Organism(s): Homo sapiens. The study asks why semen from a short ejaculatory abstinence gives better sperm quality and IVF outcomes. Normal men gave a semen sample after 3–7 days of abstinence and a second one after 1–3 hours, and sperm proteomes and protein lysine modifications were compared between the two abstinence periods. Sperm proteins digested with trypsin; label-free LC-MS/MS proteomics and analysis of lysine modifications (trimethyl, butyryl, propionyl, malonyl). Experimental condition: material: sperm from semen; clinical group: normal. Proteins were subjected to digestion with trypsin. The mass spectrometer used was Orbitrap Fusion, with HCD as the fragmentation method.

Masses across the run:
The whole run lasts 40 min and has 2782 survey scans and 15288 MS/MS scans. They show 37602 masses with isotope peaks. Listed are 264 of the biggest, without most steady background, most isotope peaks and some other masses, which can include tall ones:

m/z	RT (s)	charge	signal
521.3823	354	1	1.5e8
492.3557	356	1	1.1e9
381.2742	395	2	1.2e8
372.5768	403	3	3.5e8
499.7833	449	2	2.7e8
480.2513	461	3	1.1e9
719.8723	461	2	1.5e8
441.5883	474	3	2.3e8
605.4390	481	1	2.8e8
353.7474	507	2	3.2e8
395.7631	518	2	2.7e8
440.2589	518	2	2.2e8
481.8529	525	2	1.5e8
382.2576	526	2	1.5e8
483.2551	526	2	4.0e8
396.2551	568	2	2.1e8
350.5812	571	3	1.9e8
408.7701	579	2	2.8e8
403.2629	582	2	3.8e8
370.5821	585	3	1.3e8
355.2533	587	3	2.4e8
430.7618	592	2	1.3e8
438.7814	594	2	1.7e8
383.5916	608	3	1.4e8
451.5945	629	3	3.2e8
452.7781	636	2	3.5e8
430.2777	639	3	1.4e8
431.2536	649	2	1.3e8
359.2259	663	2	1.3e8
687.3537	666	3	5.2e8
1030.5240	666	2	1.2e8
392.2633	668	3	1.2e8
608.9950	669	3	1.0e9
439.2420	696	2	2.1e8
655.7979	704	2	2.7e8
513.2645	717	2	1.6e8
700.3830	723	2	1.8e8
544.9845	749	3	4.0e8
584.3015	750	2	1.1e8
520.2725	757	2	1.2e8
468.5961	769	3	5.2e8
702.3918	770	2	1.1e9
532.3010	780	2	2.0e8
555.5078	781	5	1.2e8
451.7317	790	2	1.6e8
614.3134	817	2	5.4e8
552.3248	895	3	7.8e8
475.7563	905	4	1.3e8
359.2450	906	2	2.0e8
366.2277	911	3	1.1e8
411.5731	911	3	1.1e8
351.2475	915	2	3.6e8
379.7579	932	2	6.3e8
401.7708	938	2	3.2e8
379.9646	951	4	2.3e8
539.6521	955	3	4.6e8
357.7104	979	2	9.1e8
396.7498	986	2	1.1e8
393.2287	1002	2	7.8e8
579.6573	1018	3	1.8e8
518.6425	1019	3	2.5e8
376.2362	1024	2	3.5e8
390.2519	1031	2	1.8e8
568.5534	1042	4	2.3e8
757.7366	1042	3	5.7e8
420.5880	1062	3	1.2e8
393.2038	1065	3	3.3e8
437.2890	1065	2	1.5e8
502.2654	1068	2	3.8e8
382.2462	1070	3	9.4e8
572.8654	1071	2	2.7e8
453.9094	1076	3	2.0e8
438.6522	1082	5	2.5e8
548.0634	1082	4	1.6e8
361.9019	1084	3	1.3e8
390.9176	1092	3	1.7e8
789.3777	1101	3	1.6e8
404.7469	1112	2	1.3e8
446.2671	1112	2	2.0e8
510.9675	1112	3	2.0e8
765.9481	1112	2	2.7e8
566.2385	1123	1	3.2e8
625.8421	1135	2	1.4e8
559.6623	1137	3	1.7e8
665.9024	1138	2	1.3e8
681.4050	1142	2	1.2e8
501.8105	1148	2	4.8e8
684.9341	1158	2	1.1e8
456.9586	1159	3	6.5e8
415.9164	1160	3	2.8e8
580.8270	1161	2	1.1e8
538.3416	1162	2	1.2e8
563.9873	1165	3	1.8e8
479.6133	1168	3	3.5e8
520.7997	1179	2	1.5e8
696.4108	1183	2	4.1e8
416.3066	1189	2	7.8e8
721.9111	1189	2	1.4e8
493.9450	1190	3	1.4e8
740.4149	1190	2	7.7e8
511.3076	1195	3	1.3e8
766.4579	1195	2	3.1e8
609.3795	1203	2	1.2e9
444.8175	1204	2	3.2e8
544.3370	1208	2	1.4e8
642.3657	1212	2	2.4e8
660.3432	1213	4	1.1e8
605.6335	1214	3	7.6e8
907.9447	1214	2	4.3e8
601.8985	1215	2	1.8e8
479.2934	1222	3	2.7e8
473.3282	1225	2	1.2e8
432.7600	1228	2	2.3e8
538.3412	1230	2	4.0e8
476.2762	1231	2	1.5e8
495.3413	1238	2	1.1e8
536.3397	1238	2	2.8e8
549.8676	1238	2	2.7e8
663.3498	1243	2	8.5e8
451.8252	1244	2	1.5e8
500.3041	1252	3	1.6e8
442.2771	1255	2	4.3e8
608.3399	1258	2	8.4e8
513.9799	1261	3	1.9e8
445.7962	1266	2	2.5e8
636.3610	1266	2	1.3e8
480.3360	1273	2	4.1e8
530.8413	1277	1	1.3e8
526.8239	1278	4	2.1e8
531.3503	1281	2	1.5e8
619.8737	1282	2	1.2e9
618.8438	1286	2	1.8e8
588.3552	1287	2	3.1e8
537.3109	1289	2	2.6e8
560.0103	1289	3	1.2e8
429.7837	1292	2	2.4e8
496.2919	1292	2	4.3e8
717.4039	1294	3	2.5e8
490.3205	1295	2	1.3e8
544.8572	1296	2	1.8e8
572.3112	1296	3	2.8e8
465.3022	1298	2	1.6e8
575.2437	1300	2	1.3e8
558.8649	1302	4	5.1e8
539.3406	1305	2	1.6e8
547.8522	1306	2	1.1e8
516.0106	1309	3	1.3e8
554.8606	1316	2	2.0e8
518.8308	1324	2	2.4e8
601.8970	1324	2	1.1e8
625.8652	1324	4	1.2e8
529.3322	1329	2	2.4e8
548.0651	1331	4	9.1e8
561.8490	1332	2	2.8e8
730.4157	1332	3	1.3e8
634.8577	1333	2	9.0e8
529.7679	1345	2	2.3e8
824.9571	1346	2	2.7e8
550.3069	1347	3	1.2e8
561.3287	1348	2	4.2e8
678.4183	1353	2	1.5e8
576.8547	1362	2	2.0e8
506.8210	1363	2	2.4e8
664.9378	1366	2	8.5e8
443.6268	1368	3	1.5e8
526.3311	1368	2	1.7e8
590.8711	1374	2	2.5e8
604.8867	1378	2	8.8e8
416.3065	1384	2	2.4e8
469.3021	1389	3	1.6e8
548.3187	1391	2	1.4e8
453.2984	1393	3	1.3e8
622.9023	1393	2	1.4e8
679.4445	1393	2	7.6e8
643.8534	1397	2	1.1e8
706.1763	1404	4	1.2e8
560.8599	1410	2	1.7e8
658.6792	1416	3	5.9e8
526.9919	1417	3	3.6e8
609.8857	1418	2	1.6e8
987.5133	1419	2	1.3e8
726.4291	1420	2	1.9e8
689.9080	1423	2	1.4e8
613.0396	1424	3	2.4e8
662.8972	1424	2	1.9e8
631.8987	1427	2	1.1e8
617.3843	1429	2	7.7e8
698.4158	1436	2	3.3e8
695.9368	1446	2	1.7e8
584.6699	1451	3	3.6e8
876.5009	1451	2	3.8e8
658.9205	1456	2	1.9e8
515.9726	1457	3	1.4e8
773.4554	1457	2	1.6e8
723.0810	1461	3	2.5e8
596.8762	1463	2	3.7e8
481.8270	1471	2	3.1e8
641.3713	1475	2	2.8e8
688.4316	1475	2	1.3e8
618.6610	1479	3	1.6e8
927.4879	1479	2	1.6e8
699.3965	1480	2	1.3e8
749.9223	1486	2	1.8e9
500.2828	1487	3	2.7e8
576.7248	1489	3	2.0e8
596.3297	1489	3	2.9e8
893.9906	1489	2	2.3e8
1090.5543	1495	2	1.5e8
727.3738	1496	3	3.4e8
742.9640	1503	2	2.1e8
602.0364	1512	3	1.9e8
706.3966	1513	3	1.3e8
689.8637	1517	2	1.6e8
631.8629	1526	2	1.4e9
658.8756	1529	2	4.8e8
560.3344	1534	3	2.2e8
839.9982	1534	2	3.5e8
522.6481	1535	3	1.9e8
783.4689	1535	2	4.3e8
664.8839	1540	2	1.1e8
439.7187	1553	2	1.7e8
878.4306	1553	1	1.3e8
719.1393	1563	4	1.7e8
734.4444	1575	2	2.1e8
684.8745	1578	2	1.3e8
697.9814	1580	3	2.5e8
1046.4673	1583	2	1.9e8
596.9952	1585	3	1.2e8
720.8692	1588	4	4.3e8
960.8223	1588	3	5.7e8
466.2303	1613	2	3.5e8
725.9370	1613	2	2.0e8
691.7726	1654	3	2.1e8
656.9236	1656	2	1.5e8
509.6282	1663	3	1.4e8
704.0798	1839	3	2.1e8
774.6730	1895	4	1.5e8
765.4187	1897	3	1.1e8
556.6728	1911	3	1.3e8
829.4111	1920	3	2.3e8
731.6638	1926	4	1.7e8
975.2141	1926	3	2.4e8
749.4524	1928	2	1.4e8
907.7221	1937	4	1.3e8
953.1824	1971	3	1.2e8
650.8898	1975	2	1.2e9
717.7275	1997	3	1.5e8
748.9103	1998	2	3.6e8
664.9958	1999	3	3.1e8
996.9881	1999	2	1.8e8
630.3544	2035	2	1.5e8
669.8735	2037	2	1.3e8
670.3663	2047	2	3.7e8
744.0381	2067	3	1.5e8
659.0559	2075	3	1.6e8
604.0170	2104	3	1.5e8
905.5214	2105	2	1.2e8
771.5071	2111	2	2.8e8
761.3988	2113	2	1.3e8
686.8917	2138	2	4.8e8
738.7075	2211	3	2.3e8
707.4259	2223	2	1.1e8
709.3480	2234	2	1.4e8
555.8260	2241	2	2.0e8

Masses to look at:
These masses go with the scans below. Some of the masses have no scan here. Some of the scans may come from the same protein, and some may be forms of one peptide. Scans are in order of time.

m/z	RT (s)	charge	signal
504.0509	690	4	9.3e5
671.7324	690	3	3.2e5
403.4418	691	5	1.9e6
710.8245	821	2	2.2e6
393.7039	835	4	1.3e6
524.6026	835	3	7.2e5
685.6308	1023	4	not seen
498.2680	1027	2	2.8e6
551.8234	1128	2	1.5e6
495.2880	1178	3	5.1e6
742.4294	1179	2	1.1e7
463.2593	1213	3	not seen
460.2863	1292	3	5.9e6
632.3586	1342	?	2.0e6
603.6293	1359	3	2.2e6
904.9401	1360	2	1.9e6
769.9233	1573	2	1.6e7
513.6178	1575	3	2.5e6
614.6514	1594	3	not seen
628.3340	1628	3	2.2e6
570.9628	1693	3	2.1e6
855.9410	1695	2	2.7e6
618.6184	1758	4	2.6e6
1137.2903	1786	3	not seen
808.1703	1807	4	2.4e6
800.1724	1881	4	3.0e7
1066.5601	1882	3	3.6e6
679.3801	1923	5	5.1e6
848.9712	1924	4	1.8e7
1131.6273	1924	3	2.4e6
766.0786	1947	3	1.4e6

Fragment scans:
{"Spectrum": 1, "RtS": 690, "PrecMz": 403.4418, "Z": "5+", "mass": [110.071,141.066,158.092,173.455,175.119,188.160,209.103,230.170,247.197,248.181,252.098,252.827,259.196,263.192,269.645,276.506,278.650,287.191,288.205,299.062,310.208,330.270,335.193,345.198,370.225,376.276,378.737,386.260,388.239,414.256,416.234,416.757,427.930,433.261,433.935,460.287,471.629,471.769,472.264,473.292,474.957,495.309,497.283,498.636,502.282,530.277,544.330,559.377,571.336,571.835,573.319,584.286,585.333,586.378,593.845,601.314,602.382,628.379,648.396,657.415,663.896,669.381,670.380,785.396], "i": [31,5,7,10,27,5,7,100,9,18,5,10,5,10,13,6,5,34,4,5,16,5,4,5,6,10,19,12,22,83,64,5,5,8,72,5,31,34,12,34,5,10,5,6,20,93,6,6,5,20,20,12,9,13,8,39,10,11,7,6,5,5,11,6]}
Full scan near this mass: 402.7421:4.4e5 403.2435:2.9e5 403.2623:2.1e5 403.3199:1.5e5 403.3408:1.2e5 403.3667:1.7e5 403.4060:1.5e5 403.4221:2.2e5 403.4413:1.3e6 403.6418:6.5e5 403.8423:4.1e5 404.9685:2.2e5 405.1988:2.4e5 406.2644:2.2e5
Identified fragments:
y1 +R 175.12
y3++ +SK[+229.1629] 310.21
y4++ +H 378.74
y4+++ 252.83
y5++ +A 414.26
y5+++ 276.51
y6++ +D 471.77
y7+++ +K[+229.1629] 433.94
y8+++ +L 471.63
y9+++ +A 495.31
b1 +[+229.1629]-G 287.19
b2 +E 416.23
b3 +N 530.28
b4 +A 601.31
b7++ +LK[+229.1629]D 593.85
y1-NH3 158.09
y3-NH3 602.38
y4-NH3++ 370.23
b4-NH3 584.29
b7-NH3++ 585.33
a1 259.20
a2 388.24
a3 502.28
a4 573.32
int(AH) 209.10
int(K[+229.1629]D) 473.29
int(K[+229.1629]DA) 544.33
int(LK[+229.1629]D) 586.38
int(ALK[+229.1629]D) 657.42
imm. H 110.07
whole tag 230.17
Suggested sequence: [+229.1629]-GENALK[+229.1629]DAHSK[+229.1629]R
Confidence: 99%
From: Keratin, type II cytoskeletal 4 (KRT4, P19013) (or a close relative), a common contaminant

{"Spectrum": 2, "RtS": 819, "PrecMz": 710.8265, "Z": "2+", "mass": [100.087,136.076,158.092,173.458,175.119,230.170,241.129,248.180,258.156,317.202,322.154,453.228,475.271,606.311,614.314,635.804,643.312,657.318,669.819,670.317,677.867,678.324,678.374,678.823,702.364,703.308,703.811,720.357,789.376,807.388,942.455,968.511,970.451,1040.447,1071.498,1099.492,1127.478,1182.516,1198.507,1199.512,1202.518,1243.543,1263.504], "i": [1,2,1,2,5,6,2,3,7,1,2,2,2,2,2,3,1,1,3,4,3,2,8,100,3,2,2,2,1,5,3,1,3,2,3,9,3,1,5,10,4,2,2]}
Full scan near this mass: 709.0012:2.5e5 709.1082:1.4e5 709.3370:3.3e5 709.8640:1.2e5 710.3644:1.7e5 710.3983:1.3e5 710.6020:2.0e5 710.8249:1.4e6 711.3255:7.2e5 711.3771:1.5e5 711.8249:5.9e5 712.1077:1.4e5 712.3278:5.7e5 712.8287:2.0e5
Identified fragments:
y1 +R 175.12
y2 +M[+15.9949] 322.15
b1 +[+229.1629]-S 317.20
b3 +GT 475.27
b4 +M 606.31
b5 +N 720.36
b6 +S 807.39
b7 +Y 970.45
b8 +E 1099.49
y1-NH3 158.09
y2-CH4SO 258.16
y9-CH4SO 1040.45
b6-H2O 789.38
a7 942.46
a8 1071.50
prec-CH4SO++ 678.82
imm. Y 136.08
whole tag 230.17
Suggested sequence: [+229.1629]-SGTMNSYEM[+15.9949]R
Confidence: 99%
From: Calpain-2 catalytic subunit (CAPN2, P17655)

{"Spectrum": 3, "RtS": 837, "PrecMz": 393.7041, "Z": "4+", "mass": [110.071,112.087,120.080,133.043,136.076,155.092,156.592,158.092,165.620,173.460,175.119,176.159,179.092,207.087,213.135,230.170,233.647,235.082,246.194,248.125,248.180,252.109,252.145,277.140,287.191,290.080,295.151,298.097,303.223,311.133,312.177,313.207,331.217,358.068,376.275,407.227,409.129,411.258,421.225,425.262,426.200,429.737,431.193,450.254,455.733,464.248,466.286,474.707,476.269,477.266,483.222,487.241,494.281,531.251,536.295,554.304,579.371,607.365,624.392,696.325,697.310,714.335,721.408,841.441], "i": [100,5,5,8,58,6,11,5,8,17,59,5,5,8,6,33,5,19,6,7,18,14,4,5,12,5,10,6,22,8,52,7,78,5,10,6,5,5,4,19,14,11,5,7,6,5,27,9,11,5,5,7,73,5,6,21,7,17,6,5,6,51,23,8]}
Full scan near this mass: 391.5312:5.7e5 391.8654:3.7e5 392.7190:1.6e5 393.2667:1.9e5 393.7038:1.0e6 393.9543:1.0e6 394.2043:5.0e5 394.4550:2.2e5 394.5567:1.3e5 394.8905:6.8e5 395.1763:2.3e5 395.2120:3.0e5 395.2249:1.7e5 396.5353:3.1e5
Identified fragments:
y1 +R 175.12
y2 +H 312.18
y2++ 156.59
y3 +L 425.26
y3++ 213.14
y4 +E 554.30
y5 +C[+57.0215] 714.34
y6++ +H 426.20
y7++ +N 483.22
b1 +[+229.1629]-T 331.22
b2 +Y 494.28
b3 +L 607.37
b4 +N 721.41
b5++ +H 429.74
y1-NH3 158.09
y2-NH3 295.15
y4-H2O 536.30
y5-H2O 696.33
y5-NH3 697.31
y7-NH3++ 474.71
y8-NH3++ 531.25
b2-H2O 476.27
b5-NH3 841.44
b5-NH3++ 421.23
a1 303.22
a2 466.29
a3 579.37
int(NH) 252.11
int(C[+57.0215]E) 290.08
int(HC[+57.0215]) 298.10
imm. H 110.07
imm. R-NH3 112.09
imm. C(cam) 133.04
imm. Y 136.08
whole tag 230.17
Suggested sequence: [+229.1629]-TYLNHC[+57.0215]ELHR
Confidence: 99%
From: Follistatin-related protein 1 (FSTL1, Q12841)

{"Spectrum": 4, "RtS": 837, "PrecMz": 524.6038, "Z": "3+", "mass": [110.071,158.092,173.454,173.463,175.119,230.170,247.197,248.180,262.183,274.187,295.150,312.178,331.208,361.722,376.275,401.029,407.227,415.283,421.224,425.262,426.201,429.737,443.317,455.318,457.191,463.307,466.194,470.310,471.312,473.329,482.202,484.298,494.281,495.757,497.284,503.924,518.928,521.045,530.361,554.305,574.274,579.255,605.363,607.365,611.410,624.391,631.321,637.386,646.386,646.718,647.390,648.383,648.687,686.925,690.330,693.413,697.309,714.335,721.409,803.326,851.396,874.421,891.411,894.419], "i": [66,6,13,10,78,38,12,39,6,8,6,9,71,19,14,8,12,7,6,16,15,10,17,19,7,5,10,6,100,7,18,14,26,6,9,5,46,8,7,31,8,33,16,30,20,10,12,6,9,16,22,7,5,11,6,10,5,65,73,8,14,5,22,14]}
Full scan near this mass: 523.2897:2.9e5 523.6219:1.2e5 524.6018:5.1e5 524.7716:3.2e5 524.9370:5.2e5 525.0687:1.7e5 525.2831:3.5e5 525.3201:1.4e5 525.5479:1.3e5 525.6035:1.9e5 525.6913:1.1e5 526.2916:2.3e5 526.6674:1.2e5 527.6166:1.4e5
The same neutral mass as scan 3, in a different charge state and at about the same time. The peaks in common include scan 3's b4, b5++, y1, y2, y3, y4, y5 and y6++.
Identified fragments:
y1 +R 175.12
y2 +H 312.18
y3 +L 425.26
y4 +E 554.31
y5 +C[+57.0215] 714.34
y6 +H 851.40
y6++ 426.20
b2 +[+229.1629]-TY 494.28
b3 +L 607.37
b4 +N 721.41
b5++ +H 429.74
b7++ +C[+57.0215]E 574.27
y1-NH3 158.09
y2-NH3 295.15
y5-NH3 697.31
b5-NH3++ 421.22
a4 693.41
prec-NH3+++ 518.93
imm. H 110.07
whole tag 230.17
Suggested sequence: [+229.1629]-TYLNHC[+57.0215]ELHR
Confidence: 99%
From: Follistatin-related protein 1 (FSTL1, Q12841)

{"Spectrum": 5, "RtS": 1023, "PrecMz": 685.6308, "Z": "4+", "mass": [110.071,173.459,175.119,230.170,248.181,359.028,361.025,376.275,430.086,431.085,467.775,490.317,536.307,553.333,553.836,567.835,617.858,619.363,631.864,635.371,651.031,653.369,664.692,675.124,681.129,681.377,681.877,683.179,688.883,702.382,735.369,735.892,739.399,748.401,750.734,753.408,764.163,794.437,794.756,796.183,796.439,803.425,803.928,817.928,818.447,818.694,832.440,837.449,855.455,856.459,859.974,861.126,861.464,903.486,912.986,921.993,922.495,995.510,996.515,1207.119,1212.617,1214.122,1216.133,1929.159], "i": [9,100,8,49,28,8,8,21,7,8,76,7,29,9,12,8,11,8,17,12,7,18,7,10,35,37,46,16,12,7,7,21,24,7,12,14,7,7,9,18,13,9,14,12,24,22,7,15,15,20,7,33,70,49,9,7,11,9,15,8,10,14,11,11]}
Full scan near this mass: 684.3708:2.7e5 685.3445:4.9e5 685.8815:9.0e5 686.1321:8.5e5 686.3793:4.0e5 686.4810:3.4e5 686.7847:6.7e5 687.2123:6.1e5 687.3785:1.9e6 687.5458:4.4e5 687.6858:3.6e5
Identified fragments:
y1 +K[+229.1629] 376.28
y2 +N 490.32
y3 +E 619.36
y4 +E 748.40
y5++ +K[+229.1629] 553.33
y6++ +E 617.86
y8++ +NE 739.40
y9++ +Q 803.43
y10++ +L 859.97
y11++ +S 903.49
b4++ 467.78
b6++ +SL 567.84
b7++ +Q 631.86
b8++ +N 688.88
b9++ +E 753.41
b10++ +E 817.93
b13+++ +K[+229.1629]EE 750.73
prec-H2O++++ 681.13
prec-NH3++++ 681.38
whole tag 230.17
y5++ M+1 553.84
y9++ M+1 803.93
Suggested sequence: [+229.1629]-MK[+229.1629]TN[+0.9840]SLQNEEK[+229.1629]EENK[+229.1629]
Confidence: 95%
From: Sperm surface protein Sp17 (SPA17, Q15506)

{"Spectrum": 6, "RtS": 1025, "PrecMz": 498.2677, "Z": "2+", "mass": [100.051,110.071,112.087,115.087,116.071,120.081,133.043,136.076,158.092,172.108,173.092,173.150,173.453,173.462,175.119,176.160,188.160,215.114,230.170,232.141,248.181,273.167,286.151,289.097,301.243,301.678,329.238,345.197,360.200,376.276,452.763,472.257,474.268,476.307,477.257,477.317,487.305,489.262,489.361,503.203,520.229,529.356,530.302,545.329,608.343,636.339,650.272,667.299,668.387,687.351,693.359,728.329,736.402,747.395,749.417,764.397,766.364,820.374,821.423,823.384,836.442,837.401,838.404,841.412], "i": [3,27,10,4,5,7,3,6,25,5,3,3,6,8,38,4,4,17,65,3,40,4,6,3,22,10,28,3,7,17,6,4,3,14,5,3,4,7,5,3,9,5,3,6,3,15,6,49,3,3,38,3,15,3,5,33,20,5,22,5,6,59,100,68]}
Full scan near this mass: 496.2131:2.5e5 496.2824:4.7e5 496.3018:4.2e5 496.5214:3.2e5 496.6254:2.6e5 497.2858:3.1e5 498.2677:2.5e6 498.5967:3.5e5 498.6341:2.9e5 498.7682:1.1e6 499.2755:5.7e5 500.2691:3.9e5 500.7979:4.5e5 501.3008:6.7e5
Identified fragments:
y1 +R 175.12
y2 +G 232.14
y4 +GA 360.20
y5 +C[+57.0215] 520.23
y6 +F 667.30
b1 +[+229.1629]-V 329.24
b2 +F 476.31
b3 +C[+57.0215] 636.34
b4 +G 693.36
b5 +A 764.40
b6 +G 821.42
y1-NH3 158.09
y2-NH3 215.11
y3-NH3 286.15
y5-NH3 503.20
y6-NH3 650.27
a1 301.24
a3 608.34
a5 736.40
prec-H2O++ 489.26
int(C[+57.0215]GA) 289.10
imm. R-NH3 112.09
imm. F 120.08
imm. C(cam) 133.04
whole tag 230.17
Suggested sequence: [+229.1629]-VFC[+57.0215]GAGR
Confidence: 99%
From: Follistatin-related protein 1 (FSTL1, Q12841)

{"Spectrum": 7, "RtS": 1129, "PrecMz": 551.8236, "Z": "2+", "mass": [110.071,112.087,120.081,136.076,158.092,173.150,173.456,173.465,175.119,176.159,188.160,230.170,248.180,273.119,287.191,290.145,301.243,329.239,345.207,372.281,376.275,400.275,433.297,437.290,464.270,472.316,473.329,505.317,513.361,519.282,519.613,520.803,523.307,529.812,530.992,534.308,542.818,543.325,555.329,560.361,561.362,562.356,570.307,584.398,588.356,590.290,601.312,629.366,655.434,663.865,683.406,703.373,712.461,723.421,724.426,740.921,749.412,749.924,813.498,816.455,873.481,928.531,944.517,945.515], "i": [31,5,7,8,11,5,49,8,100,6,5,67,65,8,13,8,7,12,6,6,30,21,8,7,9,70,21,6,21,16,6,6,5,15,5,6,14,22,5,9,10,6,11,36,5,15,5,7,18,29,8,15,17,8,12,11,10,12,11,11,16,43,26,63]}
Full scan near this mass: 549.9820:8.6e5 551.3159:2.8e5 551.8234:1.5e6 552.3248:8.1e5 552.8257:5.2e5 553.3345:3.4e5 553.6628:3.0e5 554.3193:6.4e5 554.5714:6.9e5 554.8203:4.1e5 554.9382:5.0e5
Identified fragments:
y1 +R 175.12
y2 +D 290.15
y6 590.29
y7 +L 703.37
y8 +L 816.46
b1 +[+229.1629]-G 287.19
b2 +L 400.28
b3 +L 513.36
b4 +A 584.40
b5 +A 655.43
b6 +G 712.46
b7 +T 813.50
b8 +D 928.53
y1-NH3 158.09
y2-NH3 273.12
a2 372.28
prec-H2O++ 542.82
imm. R-NH3 112.09
whole tag 230.17
Suggested sequence: [+229.1629]-GLLAAGTDR
Confidence: 99%
From: Intraflagellar transport protein 140 homolog (IFT140, Q96RY7)

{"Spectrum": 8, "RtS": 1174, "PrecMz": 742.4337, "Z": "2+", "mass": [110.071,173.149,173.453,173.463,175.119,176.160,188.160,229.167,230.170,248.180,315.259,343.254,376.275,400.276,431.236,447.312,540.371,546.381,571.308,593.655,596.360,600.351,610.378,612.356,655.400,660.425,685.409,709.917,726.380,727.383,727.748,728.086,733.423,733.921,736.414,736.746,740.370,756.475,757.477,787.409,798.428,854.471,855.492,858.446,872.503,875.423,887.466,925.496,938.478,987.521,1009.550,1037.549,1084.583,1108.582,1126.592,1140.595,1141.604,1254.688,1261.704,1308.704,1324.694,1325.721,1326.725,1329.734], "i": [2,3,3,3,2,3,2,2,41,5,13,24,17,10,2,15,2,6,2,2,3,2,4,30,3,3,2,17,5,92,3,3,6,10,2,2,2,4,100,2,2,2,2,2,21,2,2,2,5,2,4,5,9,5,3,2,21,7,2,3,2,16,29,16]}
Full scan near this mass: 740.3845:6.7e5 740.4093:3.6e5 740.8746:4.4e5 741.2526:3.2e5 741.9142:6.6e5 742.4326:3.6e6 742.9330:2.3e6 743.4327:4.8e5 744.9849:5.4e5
Identified fragments:
y1 +K[+229.1629] 376.28
y2 +A 447.31
y3 +V 546.38
y4 +N 660.43
y5 +P 757.48
y6 +D 872.50
y8 +PD 1084.58
y9 +G 1141.60
y9++ 571.31
b1 +[+229.1629]-L 343.25
b2 +G 400.28
b4 +PD 612.36
b5 +D 727.38
b7 +PN 938.48
b8 +V 1037.55
b9 +A 1108.58
a1 315.26
a8 1009.55
prec-H2O++ 733.42
prec-NH3++ 733.92
whole tag 230.17
Suggested sequence: [+229.1629]-LGPDDPNVAK[+229.1629]
Confidence: 99%
From: Kinesin light chain 1 (KLC1, Q07866) (or a close relative)

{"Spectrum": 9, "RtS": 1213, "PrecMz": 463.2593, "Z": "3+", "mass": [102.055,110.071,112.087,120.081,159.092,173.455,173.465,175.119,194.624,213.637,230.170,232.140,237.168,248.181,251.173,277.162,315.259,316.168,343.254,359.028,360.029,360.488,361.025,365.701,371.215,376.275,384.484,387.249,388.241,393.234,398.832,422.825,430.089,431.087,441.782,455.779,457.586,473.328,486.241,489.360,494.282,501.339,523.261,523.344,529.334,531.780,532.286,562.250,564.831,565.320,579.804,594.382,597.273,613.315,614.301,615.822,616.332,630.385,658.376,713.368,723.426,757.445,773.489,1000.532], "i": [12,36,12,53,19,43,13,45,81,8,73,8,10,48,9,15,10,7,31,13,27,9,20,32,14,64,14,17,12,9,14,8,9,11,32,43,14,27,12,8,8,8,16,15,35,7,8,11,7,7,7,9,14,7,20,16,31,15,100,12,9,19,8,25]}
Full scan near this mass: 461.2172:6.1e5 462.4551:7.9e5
Identified fragments:
y1 +R 175.12
y3 +GR 388.24
y3++ 194.62
y5++ +QD 316.17
y6++ +V 365.70
y8++ +WE 523.26
b1 +[+229.1629]-L 343.25
b2 +W 529.33
b3 +E 658.38
b4 +V 757.45
b6 +QD 1000.53
y3-NH3 371.22
y4-NH3 486.24
y5-H2O 613.32
y5-NH3 614.30
y6-NH3 713.37
a1 315.26
a2 501.34
a3 630.39
prec-NH3+++ 457.59
imm. E 102.06
imm. R-NH3 112.09
imm. W 159.09
whole tag 230.17
Suggested sequence: [+229.1629]-LWEVQDGRR
Confidence: 99%
From: UMP-CMP kinase 2, mitochondrial (CMPK2, Q5EBM0)

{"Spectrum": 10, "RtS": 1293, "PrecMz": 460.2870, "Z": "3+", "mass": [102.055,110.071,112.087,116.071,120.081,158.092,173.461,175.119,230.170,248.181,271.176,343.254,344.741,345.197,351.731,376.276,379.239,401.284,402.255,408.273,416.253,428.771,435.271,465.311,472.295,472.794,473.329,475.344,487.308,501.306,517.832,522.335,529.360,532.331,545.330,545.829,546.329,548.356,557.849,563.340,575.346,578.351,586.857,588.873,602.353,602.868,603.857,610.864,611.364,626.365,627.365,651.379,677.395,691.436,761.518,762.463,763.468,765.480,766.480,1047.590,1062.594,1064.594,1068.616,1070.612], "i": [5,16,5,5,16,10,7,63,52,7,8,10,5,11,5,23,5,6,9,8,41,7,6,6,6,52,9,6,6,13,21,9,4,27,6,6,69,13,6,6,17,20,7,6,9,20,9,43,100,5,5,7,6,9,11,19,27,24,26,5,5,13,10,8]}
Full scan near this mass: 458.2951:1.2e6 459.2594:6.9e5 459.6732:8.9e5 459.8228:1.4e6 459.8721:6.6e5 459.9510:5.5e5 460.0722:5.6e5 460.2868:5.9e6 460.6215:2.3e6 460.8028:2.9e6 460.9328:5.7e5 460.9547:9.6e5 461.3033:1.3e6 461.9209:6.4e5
Identified fragments:
y1 +R 175.12
y3 +FL 435.27
y4 +I 548.36
y5 +E 677.40
y6++ +K[+229.1629] 517.83
b1 +[+229.1629]-N[+0.9840] 345.20
b2++ +K[+229.1629] 351.73
b3++ +E 416.25
b4++ +I 472.79
b5++ +F 546.33
b6++ +L 602.87
y1-NH3 158.09
y2-NH3 271.18
imm. E 102.06
imm. R-NH3 112.09
imm. F 120.08
whole tag 230.17
Suggested sequence: [+229.1629]-N[+0.9840]K[+229.1629]EIFLR
Confidence: 99%
From: Heat shock protein HSP 90-alpha (HSP90AA1, P07900) (or a close relative)

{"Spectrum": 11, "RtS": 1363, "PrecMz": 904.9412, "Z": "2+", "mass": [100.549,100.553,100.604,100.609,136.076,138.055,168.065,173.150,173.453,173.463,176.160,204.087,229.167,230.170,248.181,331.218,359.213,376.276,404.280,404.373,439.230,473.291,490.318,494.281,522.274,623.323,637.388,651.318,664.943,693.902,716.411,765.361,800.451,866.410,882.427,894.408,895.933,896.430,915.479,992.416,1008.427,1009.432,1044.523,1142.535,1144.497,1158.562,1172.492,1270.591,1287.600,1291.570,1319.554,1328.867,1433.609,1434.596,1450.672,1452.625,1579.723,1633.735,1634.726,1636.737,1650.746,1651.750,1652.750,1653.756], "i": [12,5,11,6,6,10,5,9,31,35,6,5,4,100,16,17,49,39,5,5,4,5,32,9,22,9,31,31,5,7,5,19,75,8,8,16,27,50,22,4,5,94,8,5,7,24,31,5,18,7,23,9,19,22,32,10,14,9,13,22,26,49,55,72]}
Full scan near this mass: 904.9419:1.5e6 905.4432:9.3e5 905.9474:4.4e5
Identified fragments:
y1 +K[+229.1629] 376.28
y2 +N 490.32
y3 +F 637.39
y4 +Y 800.45
y5 +D 915.48
y6 +E 1044.52
y7 +N 1158.56
y8 +E 1287.60
y9 +Y 1450.67
b1 +[+229.1629]-E 359.21
b2 +Y 522.27
b3 +E 651.32
b4 +N 765.36
b5 +E 894.41
b6 +D 1009.43
b7 +Y 1172.49
b8 +F 1319.55
b9 +N 1433.61
y2-NH3 473.29
a1 331.22
a2 494.28
a3 623.32
a5 866.41
a7 1144.50
a8 1291.57
prec-H2O++ 895.93
prec-NH3++ 896.43
imm. Y 136.08
whole tag 230.17
Suggested sequence: [+229.1629]-EYENEDYFNK[+229.1629]
Confidence: 99%
From: Thioredoxin domain-containing protein 3 (NME8, Q8N427)

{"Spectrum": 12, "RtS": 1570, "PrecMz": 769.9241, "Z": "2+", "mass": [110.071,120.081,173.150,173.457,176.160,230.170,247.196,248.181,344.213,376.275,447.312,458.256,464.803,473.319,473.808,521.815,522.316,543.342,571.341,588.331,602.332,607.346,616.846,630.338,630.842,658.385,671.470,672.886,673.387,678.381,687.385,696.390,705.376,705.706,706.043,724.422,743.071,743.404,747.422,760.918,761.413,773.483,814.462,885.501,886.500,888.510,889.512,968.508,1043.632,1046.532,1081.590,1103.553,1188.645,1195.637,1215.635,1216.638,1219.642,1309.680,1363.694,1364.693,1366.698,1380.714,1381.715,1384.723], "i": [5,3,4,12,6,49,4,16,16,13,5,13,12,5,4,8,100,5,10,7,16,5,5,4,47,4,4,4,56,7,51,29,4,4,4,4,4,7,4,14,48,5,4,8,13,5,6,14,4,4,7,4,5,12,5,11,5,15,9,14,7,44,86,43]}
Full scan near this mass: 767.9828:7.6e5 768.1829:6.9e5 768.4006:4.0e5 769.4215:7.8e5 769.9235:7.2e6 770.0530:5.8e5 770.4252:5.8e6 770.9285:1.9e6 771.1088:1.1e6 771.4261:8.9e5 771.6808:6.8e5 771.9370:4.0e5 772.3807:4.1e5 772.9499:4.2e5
Identified fragments:
y6 968.51
y7 +L 1081.59
y8 +N 1195.64
b1 +[+229.1629]-N 344.21
b2 +N 458.26
b3 +L 571.34
b4++ +K[+229.1629] 464.80
b5 +D 1043.63
b5++ 522.32
b6++ +C[+57.0215] 602.33
b7++ +G 630.84
b8++ +L 687.39
b8-H2O++ 678.38
a3 543.34
prec-H2O++ 760.92
prec-NH3++ 761.41
imm. F 120.08
whole tag 230.17
Suggested sequence: [+229.1629]-NNLK[+229.1629]DC[+57.0215]GLF
Confidence: 99%
From: Guanine nucleotide-binding protein G(i) subunit alpha-1 (GNAI1, P63096) (or a close relative)

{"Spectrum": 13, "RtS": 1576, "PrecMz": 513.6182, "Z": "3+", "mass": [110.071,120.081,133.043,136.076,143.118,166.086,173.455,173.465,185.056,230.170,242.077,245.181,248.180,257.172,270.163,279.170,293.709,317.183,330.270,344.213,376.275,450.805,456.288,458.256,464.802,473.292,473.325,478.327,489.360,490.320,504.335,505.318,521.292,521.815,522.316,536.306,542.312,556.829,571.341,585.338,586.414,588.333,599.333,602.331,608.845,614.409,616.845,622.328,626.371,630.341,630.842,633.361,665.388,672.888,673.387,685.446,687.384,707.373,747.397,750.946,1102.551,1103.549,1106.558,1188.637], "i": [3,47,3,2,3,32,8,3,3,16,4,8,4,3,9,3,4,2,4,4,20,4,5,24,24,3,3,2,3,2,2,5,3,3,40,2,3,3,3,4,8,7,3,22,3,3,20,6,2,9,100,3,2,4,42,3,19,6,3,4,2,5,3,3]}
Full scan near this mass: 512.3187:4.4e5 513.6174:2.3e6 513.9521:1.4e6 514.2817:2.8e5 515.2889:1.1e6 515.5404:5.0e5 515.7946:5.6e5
Same neutral mass as scan 12, in a different charge state and at about the same time. The peaks in common include scan 12's b1, b2, b3, b4++, b5++, b6++, b7++ and b8++.
Identified fragments:
y1 +F 166.09
y2 +L 279.17
b1 +[+229.1629]-N 344.21
b2 +N 458.26
b3 +L 571.34
b4++ +K[+229.1629] 464.80
b5++ +D 522.32
b6++ +C[+57.0215] 602.33
b7++ +G 630.84
b8++ +L 687.38
b4-NH3++ 456.29
b7-NH3++ 622.33
int(K[+229.1629]D) 473.29
imm. F 120.08
imm. C(cam) 133.04
whole tag 230.17
Suggested sequence: [+229.1629]-NNLK[+229.1629]DC[+57.0215]GLF
Confidence: 99%
From: Guanine nucleotide-binding protein G(i) subunit alpha-1 (GNAI1, P63096) (or a close relative)

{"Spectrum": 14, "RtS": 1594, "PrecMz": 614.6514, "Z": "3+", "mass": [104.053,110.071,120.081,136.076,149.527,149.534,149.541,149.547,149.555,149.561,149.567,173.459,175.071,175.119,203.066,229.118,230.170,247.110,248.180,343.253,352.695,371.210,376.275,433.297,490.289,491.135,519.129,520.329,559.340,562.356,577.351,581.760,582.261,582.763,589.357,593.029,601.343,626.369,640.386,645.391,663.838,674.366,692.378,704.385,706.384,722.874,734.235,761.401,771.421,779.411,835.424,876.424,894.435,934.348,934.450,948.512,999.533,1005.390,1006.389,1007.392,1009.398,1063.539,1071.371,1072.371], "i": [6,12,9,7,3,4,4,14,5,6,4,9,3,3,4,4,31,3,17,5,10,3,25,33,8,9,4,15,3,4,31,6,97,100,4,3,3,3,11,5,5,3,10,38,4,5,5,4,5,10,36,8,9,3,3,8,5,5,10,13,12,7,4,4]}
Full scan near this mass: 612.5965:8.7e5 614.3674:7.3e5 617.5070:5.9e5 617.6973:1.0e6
Identified fragments:
y1 +K[+229.1629] 376.28
y2 +G 433.30
y3 +S 520.33
y4 +G 577.35
y5 +D 692.38
y6 +S 779.41
y7 +D 894.44
b1 +[+229.1629]-I 343.25
b2 +M[+15.9949] 490.29
b3 +V 589.36
b4 +D 704.39
b5 +M 835.42
b6 +L 948.51
b7 +D 1063.54
y4-H2O 559.34
y5-H2O 674.37
y6-H2O 761.40
y7-H2O 876.42
b4-CH4SO 640.39
b7-CH4SO 999.53
imm. M 104.05
whole tag 230.17
Suggested sequence: [+229.1629]-IM[+15.9949]VDMLDSDGSGK[+229.1629]
Confidence: 99%
From: Calpain-2 catalytic subunit (CAPN2, P17655)

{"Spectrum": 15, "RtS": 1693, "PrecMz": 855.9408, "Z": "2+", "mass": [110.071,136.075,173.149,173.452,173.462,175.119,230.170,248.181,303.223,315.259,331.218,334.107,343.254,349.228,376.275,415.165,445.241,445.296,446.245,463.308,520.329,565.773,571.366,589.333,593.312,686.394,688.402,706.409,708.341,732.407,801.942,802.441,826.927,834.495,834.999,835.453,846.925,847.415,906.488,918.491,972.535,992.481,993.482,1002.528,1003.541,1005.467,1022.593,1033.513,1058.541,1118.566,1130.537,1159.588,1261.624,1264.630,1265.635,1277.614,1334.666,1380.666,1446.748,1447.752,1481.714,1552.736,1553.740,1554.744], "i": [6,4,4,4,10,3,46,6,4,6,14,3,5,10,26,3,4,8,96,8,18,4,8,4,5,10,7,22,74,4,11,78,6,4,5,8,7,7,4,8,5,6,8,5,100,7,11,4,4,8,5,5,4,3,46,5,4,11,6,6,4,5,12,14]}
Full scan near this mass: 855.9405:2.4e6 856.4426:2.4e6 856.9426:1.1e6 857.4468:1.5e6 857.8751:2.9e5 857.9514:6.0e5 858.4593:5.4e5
Identified fragments:
y1 +K[+229.1629] 376.28
y2 +S 463.31
y3 +G 520.33
y4 +W 706.41
y5 +E 835.45
y6 +A 906.49
y7 +P 1003.54
y8 +D 1118.57
y9 +F 1265.64
y10 +N[+0.9840] 1380.67
b1 +[+229.1629]-T 331.22
b2 +N[+0.9840] 446.25
b3 +F 593.31
b4 +D 708.34
b7 +PAE 1005.47
y2-H2O 445.30
y4-H2O 688.40
a1 303.22
whole tag 230.17
Suggested sequence: [+229.1629]-TN[+0.9840]FDPAEWGSK[+229.1629]
Confidence: 99%
From: Sperm surface protein Sp17 (SPA17, Q15506)

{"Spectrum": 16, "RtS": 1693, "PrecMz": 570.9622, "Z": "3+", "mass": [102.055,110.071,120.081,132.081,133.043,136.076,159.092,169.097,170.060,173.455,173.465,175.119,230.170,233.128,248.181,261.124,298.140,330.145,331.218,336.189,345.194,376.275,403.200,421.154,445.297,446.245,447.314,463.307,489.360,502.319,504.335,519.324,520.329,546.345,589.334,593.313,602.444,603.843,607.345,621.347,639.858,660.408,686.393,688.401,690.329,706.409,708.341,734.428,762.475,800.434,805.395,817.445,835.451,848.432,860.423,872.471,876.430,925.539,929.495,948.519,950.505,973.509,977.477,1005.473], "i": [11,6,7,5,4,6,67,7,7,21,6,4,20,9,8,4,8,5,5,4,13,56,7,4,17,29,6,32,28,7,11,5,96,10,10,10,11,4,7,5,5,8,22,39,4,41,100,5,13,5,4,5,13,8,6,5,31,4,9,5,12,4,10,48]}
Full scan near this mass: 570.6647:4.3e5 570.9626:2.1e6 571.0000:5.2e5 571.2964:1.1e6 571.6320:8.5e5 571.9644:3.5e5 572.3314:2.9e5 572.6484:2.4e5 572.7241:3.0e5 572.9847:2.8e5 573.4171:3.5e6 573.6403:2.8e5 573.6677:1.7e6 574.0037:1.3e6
The same neutral mass as scan 15, at another charge and at about the same time. Recurring here: that scan's b3, b4, b7, y1, y2, y3, y4 and y5.
Identified fragments:
y1 +K[+229.1629] 376.28
y2 +S 463.31
y3 +G 520.33
y4 +W 706.41
y5 +E 835.45
b1 +[+229.1629]-T 331.22
b2 +N[+0.9840] 446.25
b3 +F 593.31
b4 +D 708.34
b5 +P 805.40
b6 +A 876.43
b7 +E 1005.47
y2-H2O 445.30
y3-H2O 502.32
y4-H2O 688.40
y4-NH3++ 345.19
y5-H2O 817.45
b4-H2O 690.33
a6 848.43
a7 977.48
int(PA) 169.10
int(PAE) 298.14
imm. E 102.06
imm. F 120.08
imm. W 159.09
whole tag 230.17
Suggested sequence: [+229.1629]-TN[+0.9840]FDPAEWGSK[+229.1629]
Confidence: 99%
From: Sperm surface protein Sp17 (SPA17, Q15506)

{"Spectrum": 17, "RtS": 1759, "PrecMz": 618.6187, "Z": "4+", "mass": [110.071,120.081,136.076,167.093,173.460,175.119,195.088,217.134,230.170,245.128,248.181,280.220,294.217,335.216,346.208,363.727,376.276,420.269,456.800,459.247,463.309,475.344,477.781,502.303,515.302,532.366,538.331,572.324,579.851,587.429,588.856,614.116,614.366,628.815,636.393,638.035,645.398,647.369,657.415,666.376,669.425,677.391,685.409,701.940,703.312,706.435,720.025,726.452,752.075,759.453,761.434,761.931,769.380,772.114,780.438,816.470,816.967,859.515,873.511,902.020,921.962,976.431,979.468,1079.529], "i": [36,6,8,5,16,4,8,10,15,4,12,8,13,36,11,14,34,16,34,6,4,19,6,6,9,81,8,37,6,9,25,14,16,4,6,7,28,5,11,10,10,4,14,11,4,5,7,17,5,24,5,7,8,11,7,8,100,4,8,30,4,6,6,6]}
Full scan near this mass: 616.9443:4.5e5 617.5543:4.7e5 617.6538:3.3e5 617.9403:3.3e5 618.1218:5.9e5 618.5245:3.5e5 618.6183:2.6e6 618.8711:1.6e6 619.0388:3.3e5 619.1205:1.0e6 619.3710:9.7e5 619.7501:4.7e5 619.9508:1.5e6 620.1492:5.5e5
Identified fragments:
y1 +K[+229.1629] 376.28
y2 +V 475.34
y3 +G 532.37
y4 +H 669.43
y4++ 335.22
y5 +G 726.45
y5++ 363.73
y6++ +I 420.27
y7++ +D 477.78
y12++ 780.44
b1 +[+229.1629]-K[+229.1629] 587.43
b1++ 294.22
b4++ +PID 456.80
b5++ +Y 538.33
b6++ +T 588.86
b7++ +I 645.40
b8++ +L 701.94
b9++ +D 759.45
b10++ +D 816.97
b11++ +I 873.51
b12++ +G 902.02
b13+++ +H 647.37
b14+++ +G 666.38
b6-H2O++ 579.85
b7-H2O++ 636.39
prec-H2O++++ 614.12
prec-NH3++++ 614.37
int(GH-CO) 167.09
int(GH) 195.09
imm. H 110.07
imm. Y 136.08
whole tag 230.17
Suggested sequence: [+229.1629]-K[+229.1629]PIDYTILDDIGHGVK[+229.1629]
Confidence: 99%
From: Abl interactor 2 (ABI2, Q9NYB9)

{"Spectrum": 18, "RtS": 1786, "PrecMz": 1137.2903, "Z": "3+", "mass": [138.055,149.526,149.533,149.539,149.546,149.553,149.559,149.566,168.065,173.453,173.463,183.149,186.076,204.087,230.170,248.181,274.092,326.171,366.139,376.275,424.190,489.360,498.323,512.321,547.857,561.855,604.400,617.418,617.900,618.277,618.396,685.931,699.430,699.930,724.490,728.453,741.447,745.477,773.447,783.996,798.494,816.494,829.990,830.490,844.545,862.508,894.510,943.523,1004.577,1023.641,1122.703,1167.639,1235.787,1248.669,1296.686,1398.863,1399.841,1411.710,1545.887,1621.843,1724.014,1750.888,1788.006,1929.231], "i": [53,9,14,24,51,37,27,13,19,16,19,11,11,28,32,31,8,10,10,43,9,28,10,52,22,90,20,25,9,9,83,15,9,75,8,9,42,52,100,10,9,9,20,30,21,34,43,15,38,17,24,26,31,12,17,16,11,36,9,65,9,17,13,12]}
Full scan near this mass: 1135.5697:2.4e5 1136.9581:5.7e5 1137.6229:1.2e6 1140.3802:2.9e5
Identified fragments:
y1 +K[+229.1629] 376.28
y2 +L 489.36
y3 +Q 617.42
y4 +Q 745.48
y5 +V 844.55
y6 +C[+57.0215] 1004.58
y7 +Y 1167.64
y8 +E 1296.69
y9 +D 1411.71
y11 +PI 1621.84
y12 +E 1750.89
b2 +[+229.1629]-K[+229.1629]H 724.49
b5 +GLE 1023.64
b5++ 512.32
b6 +V 1122.70
b6++ 561.86
b7 +I 1235.79
b7++ 618.40
b8 +Y 1398.86
b8++ 699.93
b9 +M[+15.9949] 1545.89
b9++ 773.45
b10++ +I 829.99
b11 +E 1788.01
b11++ 894.51
y4-NH3 728.45
b11-CH4SO 1724.01
int(PID) 326.17
int(IYM[+15.9949]) 424.19
int(PIDEY) 618.28
whole tag 230.17
b10++ M+1 830.49
Suggested sequence: [+229.1629]-K[+229.1629]HGLEVIYM[+15.9949]IEPIDEYC[+57.0215]VQQLK[+229.1629] as its M+1 isotope
Confidence: 99%
From: Heat shock protein HSP 90-alpha (HSP90AA1, P07900)

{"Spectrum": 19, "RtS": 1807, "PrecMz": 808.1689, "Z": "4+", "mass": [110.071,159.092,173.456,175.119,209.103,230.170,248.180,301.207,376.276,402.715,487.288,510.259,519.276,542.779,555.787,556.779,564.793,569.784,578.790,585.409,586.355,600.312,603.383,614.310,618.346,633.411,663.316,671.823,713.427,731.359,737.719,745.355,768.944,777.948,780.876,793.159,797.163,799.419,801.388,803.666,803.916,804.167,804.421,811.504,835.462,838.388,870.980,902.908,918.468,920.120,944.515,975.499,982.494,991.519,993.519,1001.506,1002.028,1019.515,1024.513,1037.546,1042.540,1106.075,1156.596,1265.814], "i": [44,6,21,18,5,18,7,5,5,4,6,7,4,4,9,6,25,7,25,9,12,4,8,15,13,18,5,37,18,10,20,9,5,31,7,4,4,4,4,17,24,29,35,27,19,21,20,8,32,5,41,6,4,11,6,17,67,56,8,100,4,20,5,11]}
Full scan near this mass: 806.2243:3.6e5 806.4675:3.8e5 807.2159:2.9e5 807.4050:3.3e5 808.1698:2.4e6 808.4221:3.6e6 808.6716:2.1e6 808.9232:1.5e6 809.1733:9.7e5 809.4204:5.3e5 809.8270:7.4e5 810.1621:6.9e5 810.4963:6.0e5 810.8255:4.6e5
Identified fragments:
y1 +R 175.12
y5 585.41
y7 +PE 811.50
y9 +PK[+229.1629] 1265.81
y9++ 633.41
y10++ +C[+57.0215] 713.43
y11++ +E 777.95
y12++ +D 835.46
y13++ +A 870.98
y14++ +F 944.52
y15++ +D 1002.03
y16++ +A 1037.55
y17++ +H 1106.08
y17+++ 737.72
b1 +[+229.1629]-A 301.21
b2 +W 487.29
b3 +V 586.36
b4 +W[+31.9898] 804.42
b5 +N 918.47
b6 +T 1019.52
b7++ +H 578.79
b8++ +A 614.31
b9++ +D 671.82
b10++ +F 745.36
b11++ +A 780.88
b12++ +D 838.39
b13++ +E 902.91
b19+++ 920.12
y11-H2O++ 768.94
y15-NH3++ 993.52
b6-H2O 1001.51
b7-H2O++ 569.78
a6 991.52
prec-H2O++++ 803.67
prec-NH3++++ 803.92
int(HA) 209.10
imm. H 110.07
imm. W 159.09
whole tag 230.17
prec-NH3++++ M+1 804.17
Suggested sequence: [+229.1629]-AWVW[+31.9898]NTHADFADEC[+57.0215]PK[+229.1629]PELLAIR
Confidence: 45%
Runners-up: [+229.1629]-AW[+31.9898]VWNTHADFADEC[+57.0215]PK[+229.1629]PELLAIR - 45%
Same sequence; the site is what is uncertain.
From: Ran-specific GTPase-activating protein (RANBP1, P43487)

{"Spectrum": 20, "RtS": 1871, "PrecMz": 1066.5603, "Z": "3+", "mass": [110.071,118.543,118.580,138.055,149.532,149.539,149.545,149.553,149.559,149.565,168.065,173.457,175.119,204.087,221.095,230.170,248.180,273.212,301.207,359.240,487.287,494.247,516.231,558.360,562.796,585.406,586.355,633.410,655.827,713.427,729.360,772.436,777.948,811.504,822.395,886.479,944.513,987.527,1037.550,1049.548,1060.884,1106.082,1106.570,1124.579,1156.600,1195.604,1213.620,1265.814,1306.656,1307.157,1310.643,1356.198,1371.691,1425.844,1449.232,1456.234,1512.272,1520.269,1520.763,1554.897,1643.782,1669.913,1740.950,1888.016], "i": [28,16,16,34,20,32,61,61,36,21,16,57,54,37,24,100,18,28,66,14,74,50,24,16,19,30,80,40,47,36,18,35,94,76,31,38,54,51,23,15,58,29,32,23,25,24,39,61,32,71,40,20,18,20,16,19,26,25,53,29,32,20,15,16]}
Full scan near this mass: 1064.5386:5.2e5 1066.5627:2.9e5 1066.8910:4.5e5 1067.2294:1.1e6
Identified fragments:
y1 +R 175.12
y3 +AI 359.24
y5 +LL 585.41
y7 +PE 811.50
y9 +PK[+229.1629] 1265.81
y9++ 633.41
y10 +C[+57.0215] 1425.84
y10++ 713.43
y11 +E 1554.90
y11++ 777.95
y12 +D 1669.91
y13 +A 1740.95
y14 +F 1888.02
y14++ 944.51
y16++ +AD 1037.55
y17++ +H 1106.08
y18++ +T 1156.60
y19++ +N 1213.62
y20++ +W 1306.66
y21++ +V 1356.20
y22++ +W 1449.23
b1 +[+229.1629]-A 301.21
b2 +W 487.29
b3 +V 586.36
b4 +W 772.44
b5 +N 886.48
b6 +T 987.53
b7 +H 1124.58
b7++ 562.80
b9 +AD 1310.64
b9++ 655.83
b10++ +F 729.36
b12 +AD 1643.78
b12++ 822.40
b22++ 1512.27
b7-H2O 1106.57
a1 273.21
a3 558.36
prec-NH3+++ 1060.88
imm. H 110.07
whole tag 230.17
y20++ M+1 1307.16
Suggested sequence: [+229.1629]-AWVWNTHADFADEC[+57.0215]PK[+229.1629]PELLAIR
Confidence: 99%
From: Ran-specific GTPase-activating protein (RANBP1, P43487)

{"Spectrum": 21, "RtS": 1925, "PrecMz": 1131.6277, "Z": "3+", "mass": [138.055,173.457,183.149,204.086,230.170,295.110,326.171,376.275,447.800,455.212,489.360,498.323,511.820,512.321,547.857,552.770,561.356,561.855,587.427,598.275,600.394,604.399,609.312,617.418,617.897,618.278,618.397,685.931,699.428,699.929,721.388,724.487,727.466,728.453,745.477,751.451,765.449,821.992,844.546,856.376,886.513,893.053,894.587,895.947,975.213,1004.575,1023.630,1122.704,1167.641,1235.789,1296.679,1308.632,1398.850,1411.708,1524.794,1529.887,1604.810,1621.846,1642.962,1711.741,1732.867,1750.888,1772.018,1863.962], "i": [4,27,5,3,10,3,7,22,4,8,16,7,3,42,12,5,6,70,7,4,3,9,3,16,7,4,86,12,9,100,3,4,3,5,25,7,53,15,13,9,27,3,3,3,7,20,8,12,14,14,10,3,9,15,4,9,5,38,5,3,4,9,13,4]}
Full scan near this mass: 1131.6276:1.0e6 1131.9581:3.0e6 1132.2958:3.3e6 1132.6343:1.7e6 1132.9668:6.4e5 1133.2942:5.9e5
Identified fragments:
y1 +K[+229.1629] 376.28
y2 +L 489.36
y3 +Q 617.42
y4 +Q 745.48
y5 +V 844.55
y6 +C[+57.0215] 1004.58
y7 +Y 1167.64
y8 +E 1296.68
y9 +D 1411.71
y10 +I 1524.79
y11 +P 1621.85
y12 +E 1750.89
y13 +I 1863.96
b1 +[+229.1629]-K[+229.1629] 587.43
b2 +H 724.49
b4 +GL 894.59
b4++ 447.80
b5 +E 1023.63
b5++ 512.32
b6 +V 1122.70
b6++ 561.86
b7 +I 1235.79
b7++ 618.40
b8 +Y 1398.85
b8++ 699.93
b9 +M 1529.89
b9++ 765.45
b10 +I 1642.96
b10++ 821.99
b11 +E 1772.02
b11++ 886.51
y3-NH3 600.39
y4-H2O 727.47
y4-NH3 728.45
y11-NH3 1604.81
y12-H2O 1732.87
int(YM) 295.11
int(PID) 326.17
int(EPID) 455.21
int(PIDEY) 618.28
whole tag 230.17
Suggested sequence: [+229.1629]-K[+229.1629]HGLEVIYMIEPIDEYC[+57.0215]VQQLK[+229.1629]
Confidence: 99%
From: Heat shock protein HSP 90-alpha (HSP90AA1, P07900)

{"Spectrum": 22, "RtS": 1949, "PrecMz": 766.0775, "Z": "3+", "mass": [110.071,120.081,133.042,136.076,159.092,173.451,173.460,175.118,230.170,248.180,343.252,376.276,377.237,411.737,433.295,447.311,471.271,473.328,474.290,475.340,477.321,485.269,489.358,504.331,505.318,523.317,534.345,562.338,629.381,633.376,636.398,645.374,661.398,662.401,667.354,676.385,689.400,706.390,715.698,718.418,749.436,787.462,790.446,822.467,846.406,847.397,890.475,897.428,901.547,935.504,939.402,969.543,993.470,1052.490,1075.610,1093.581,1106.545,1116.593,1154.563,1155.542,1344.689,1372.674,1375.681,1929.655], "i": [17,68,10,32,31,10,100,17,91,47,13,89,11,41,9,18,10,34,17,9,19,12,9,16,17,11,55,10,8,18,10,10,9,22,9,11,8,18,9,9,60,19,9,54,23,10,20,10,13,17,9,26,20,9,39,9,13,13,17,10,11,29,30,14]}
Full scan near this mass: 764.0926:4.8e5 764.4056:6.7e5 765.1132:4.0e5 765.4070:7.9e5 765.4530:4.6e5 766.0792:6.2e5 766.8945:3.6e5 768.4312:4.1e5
Identified fragments:
y1 +K[+229.1629] 376.28
y2 +T 477.32
y3 +G 534.35
y4 +Q 662.40
y5 +S 749.44
y6 +W 935.50
y8 +GT 1093.58
b3 +[+229.1629]-HGV 523.32
b4 +L 636.40
b6 +AD 822.47
b6++ 411.74
b7 +F 969.54
b7++ 485.27
b8 +F 1116.59
y4-NH3 645.37
imm. H 110.07
imm. F 120.08
imm. W 159.09
whole tag 230.17
Suggested sequence: [+229.1629]-HGVLADFFSGTWSQGTK[+229.1629]
Confidence: 99%
From: NACHT domain- and WD repeat-containing protein 1 (NWD1, Q149M9)

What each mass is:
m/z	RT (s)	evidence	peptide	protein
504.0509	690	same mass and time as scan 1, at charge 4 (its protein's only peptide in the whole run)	[+229.1629]-GENALK[+229.1629]DAHSK[+229.1629]R	KRT4 (or a close relative), a contaminant (rests on one peptide)
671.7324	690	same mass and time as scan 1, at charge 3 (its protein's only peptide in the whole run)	[+229.1629]-GENALK[+229.1629]DAHSK[+229.1629]R	KRT4 (or a close relative), a contaminant (rests on one peptide)
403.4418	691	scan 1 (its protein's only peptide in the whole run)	[+229.1629]-GENALK[+229.1629]DAHSK[+229.1629]R	KRT4 (or a close relative), a contaminant (rests on one peptide)
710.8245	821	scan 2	[+229.1629]-SGTMNSYEM[+15.9949]R	CAPN2
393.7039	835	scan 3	[+229.1629]-TYLNHC[+57.0215]ELHR	FSTL1
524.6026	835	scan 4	[+229.1629]-TYLNHC[+57.0215]ELHR	FSTL1
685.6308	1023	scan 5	[+229.1629]-MK[+229.1629]TN[+0.9840]SLQNEEK[+229.1629]EENK[+229.1629]	SPA17
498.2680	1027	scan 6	[+229.1629]-VFC[+57.0215]GAGR	FSTL1
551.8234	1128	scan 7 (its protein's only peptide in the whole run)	[+229.1629]-GLLAAGTDR	IFT140 (rests on one peptide)
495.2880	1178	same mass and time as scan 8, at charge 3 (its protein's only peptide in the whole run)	[+229.1629]-LGPDDPNVAK[+229.1629]	KLC1 (or a close relative) (rests on one peptide)
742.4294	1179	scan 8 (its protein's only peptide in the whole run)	[+229.1629]-LGPDDPNVAK[+229.1629]	KLC1 (or a close relative) (rests on one peptide)
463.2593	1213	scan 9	[+229.1629]-LWEVQDGRR	CMPK2
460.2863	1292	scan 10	[+229.1629]-N[+0.9840]K[+229.1629]EIFLR	HSP90AA1 (or a close relative)
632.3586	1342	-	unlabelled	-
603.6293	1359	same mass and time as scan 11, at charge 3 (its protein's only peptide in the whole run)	[+229.1629]-EYENEDYFNK[+229.1629]	NME8 (rests on one peptide)
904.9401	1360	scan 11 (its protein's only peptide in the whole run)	[+229.1629]-EYENEDYFNK[+229.1629]	NME8 (rests on one peptide)
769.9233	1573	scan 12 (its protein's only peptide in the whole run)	[+229.1629]-NNLK[+229.1629]DC[+57.0215]GLF	GNAI1 (or a close relative) (rests on one peptide)
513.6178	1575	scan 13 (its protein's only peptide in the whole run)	[+229.1629]-NNLK[+229.1629]DC[+57.0215]GLF	GNAI1 (or a close relative) (rests on one peptide)
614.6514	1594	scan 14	[+229.1629]-IM[+15.9949]VDMLDSDGSGK[+229.1629]	CAPN2
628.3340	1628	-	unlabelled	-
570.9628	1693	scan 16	[+229.1629]-TN[+0.9840]FDPAEWGSK[+229.1629]	SPA17
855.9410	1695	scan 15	[+229.1629]-TN[+0.9840]FDPAEWGSK[+229.1629]	SPA17
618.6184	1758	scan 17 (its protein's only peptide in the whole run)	[+229.1629]-K[+229.1629]PIDYTILDDIGHGVK[+229.1629]	ABI2 (rests on one peptide)
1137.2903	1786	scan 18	[+229.1629]-K[+229.1629]HGLEVIYM[+15.9949]IEPIDEYC[+57.0215]VQQLK[+229.1629] as its M+1 isotope	HSP90AA1
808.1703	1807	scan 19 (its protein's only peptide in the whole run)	[+229.1629]-AWVW[+31.9898]NTHADFADEC[+57.0215]PK[+229.1629]PELLAIR (site uncertain)	RANBP1 (rests on one peptide)
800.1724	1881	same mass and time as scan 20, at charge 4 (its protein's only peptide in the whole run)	[+229.1629]-AWVWNTHADFADEC[+57.0215]PK[+229.1629]PELLAIR	RANBP1 (rests on one peptide)
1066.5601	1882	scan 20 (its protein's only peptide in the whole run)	[+229.1629]-AWVWNTHADFADEC[+57.0215]PK[+229.1629]PELLAIR	RANBP1 (rests on one peptide)
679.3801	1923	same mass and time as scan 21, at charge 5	[+229.1629]-K[+229.1629]HGLEVIYMIEPIDEYC[+57.0215]VQQLK[+229.1629]	HSP90AA1
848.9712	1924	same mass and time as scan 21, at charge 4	[+229.1629]-K[+229.1629]HGLEVIYMIEPIDEYC[+57.0215]VQQLK[+229.1629]	HSP90AA1
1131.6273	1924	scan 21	[+229.1629]-K[+229.1629]HGLEVIYMIEPIDEYC[+57.0215]VQQLK[+229.1629]	HSP90AA1
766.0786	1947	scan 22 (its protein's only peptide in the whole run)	[+229.1629]-HGVLADFFSGTWSQGTK[+229.1629]	NWD1 (rests on one peptide)

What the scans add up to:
- Scans 2 and 14: 2 peptides of Calpain-2 catalytic subunit (CAPN2, P17655). These scans cover residues 579-591 and 619-628 of its 700 residues.
- Scans 3, 4 and 6: 2 peptides of Follistatin-related protein 1 (FSTL1, Q12841). These scans cover residues 34-40 and 72-81 of its 308 residues.
- Scans 5, 15 and 16: 2 peptides of Sperm surface protein Sp17 (SPA17, Q15506). These scans cover residues 53-63 and 137-151 of its 151 residues.
- Scans 10, 18 and 21: 2 peptides of Heat shock protein HSP 90-alpha (HSP90AA1, P07900). These scans cover residues 40-46 and 513-534 of its 732 residues. 1 of the peptides could also come from a close relative.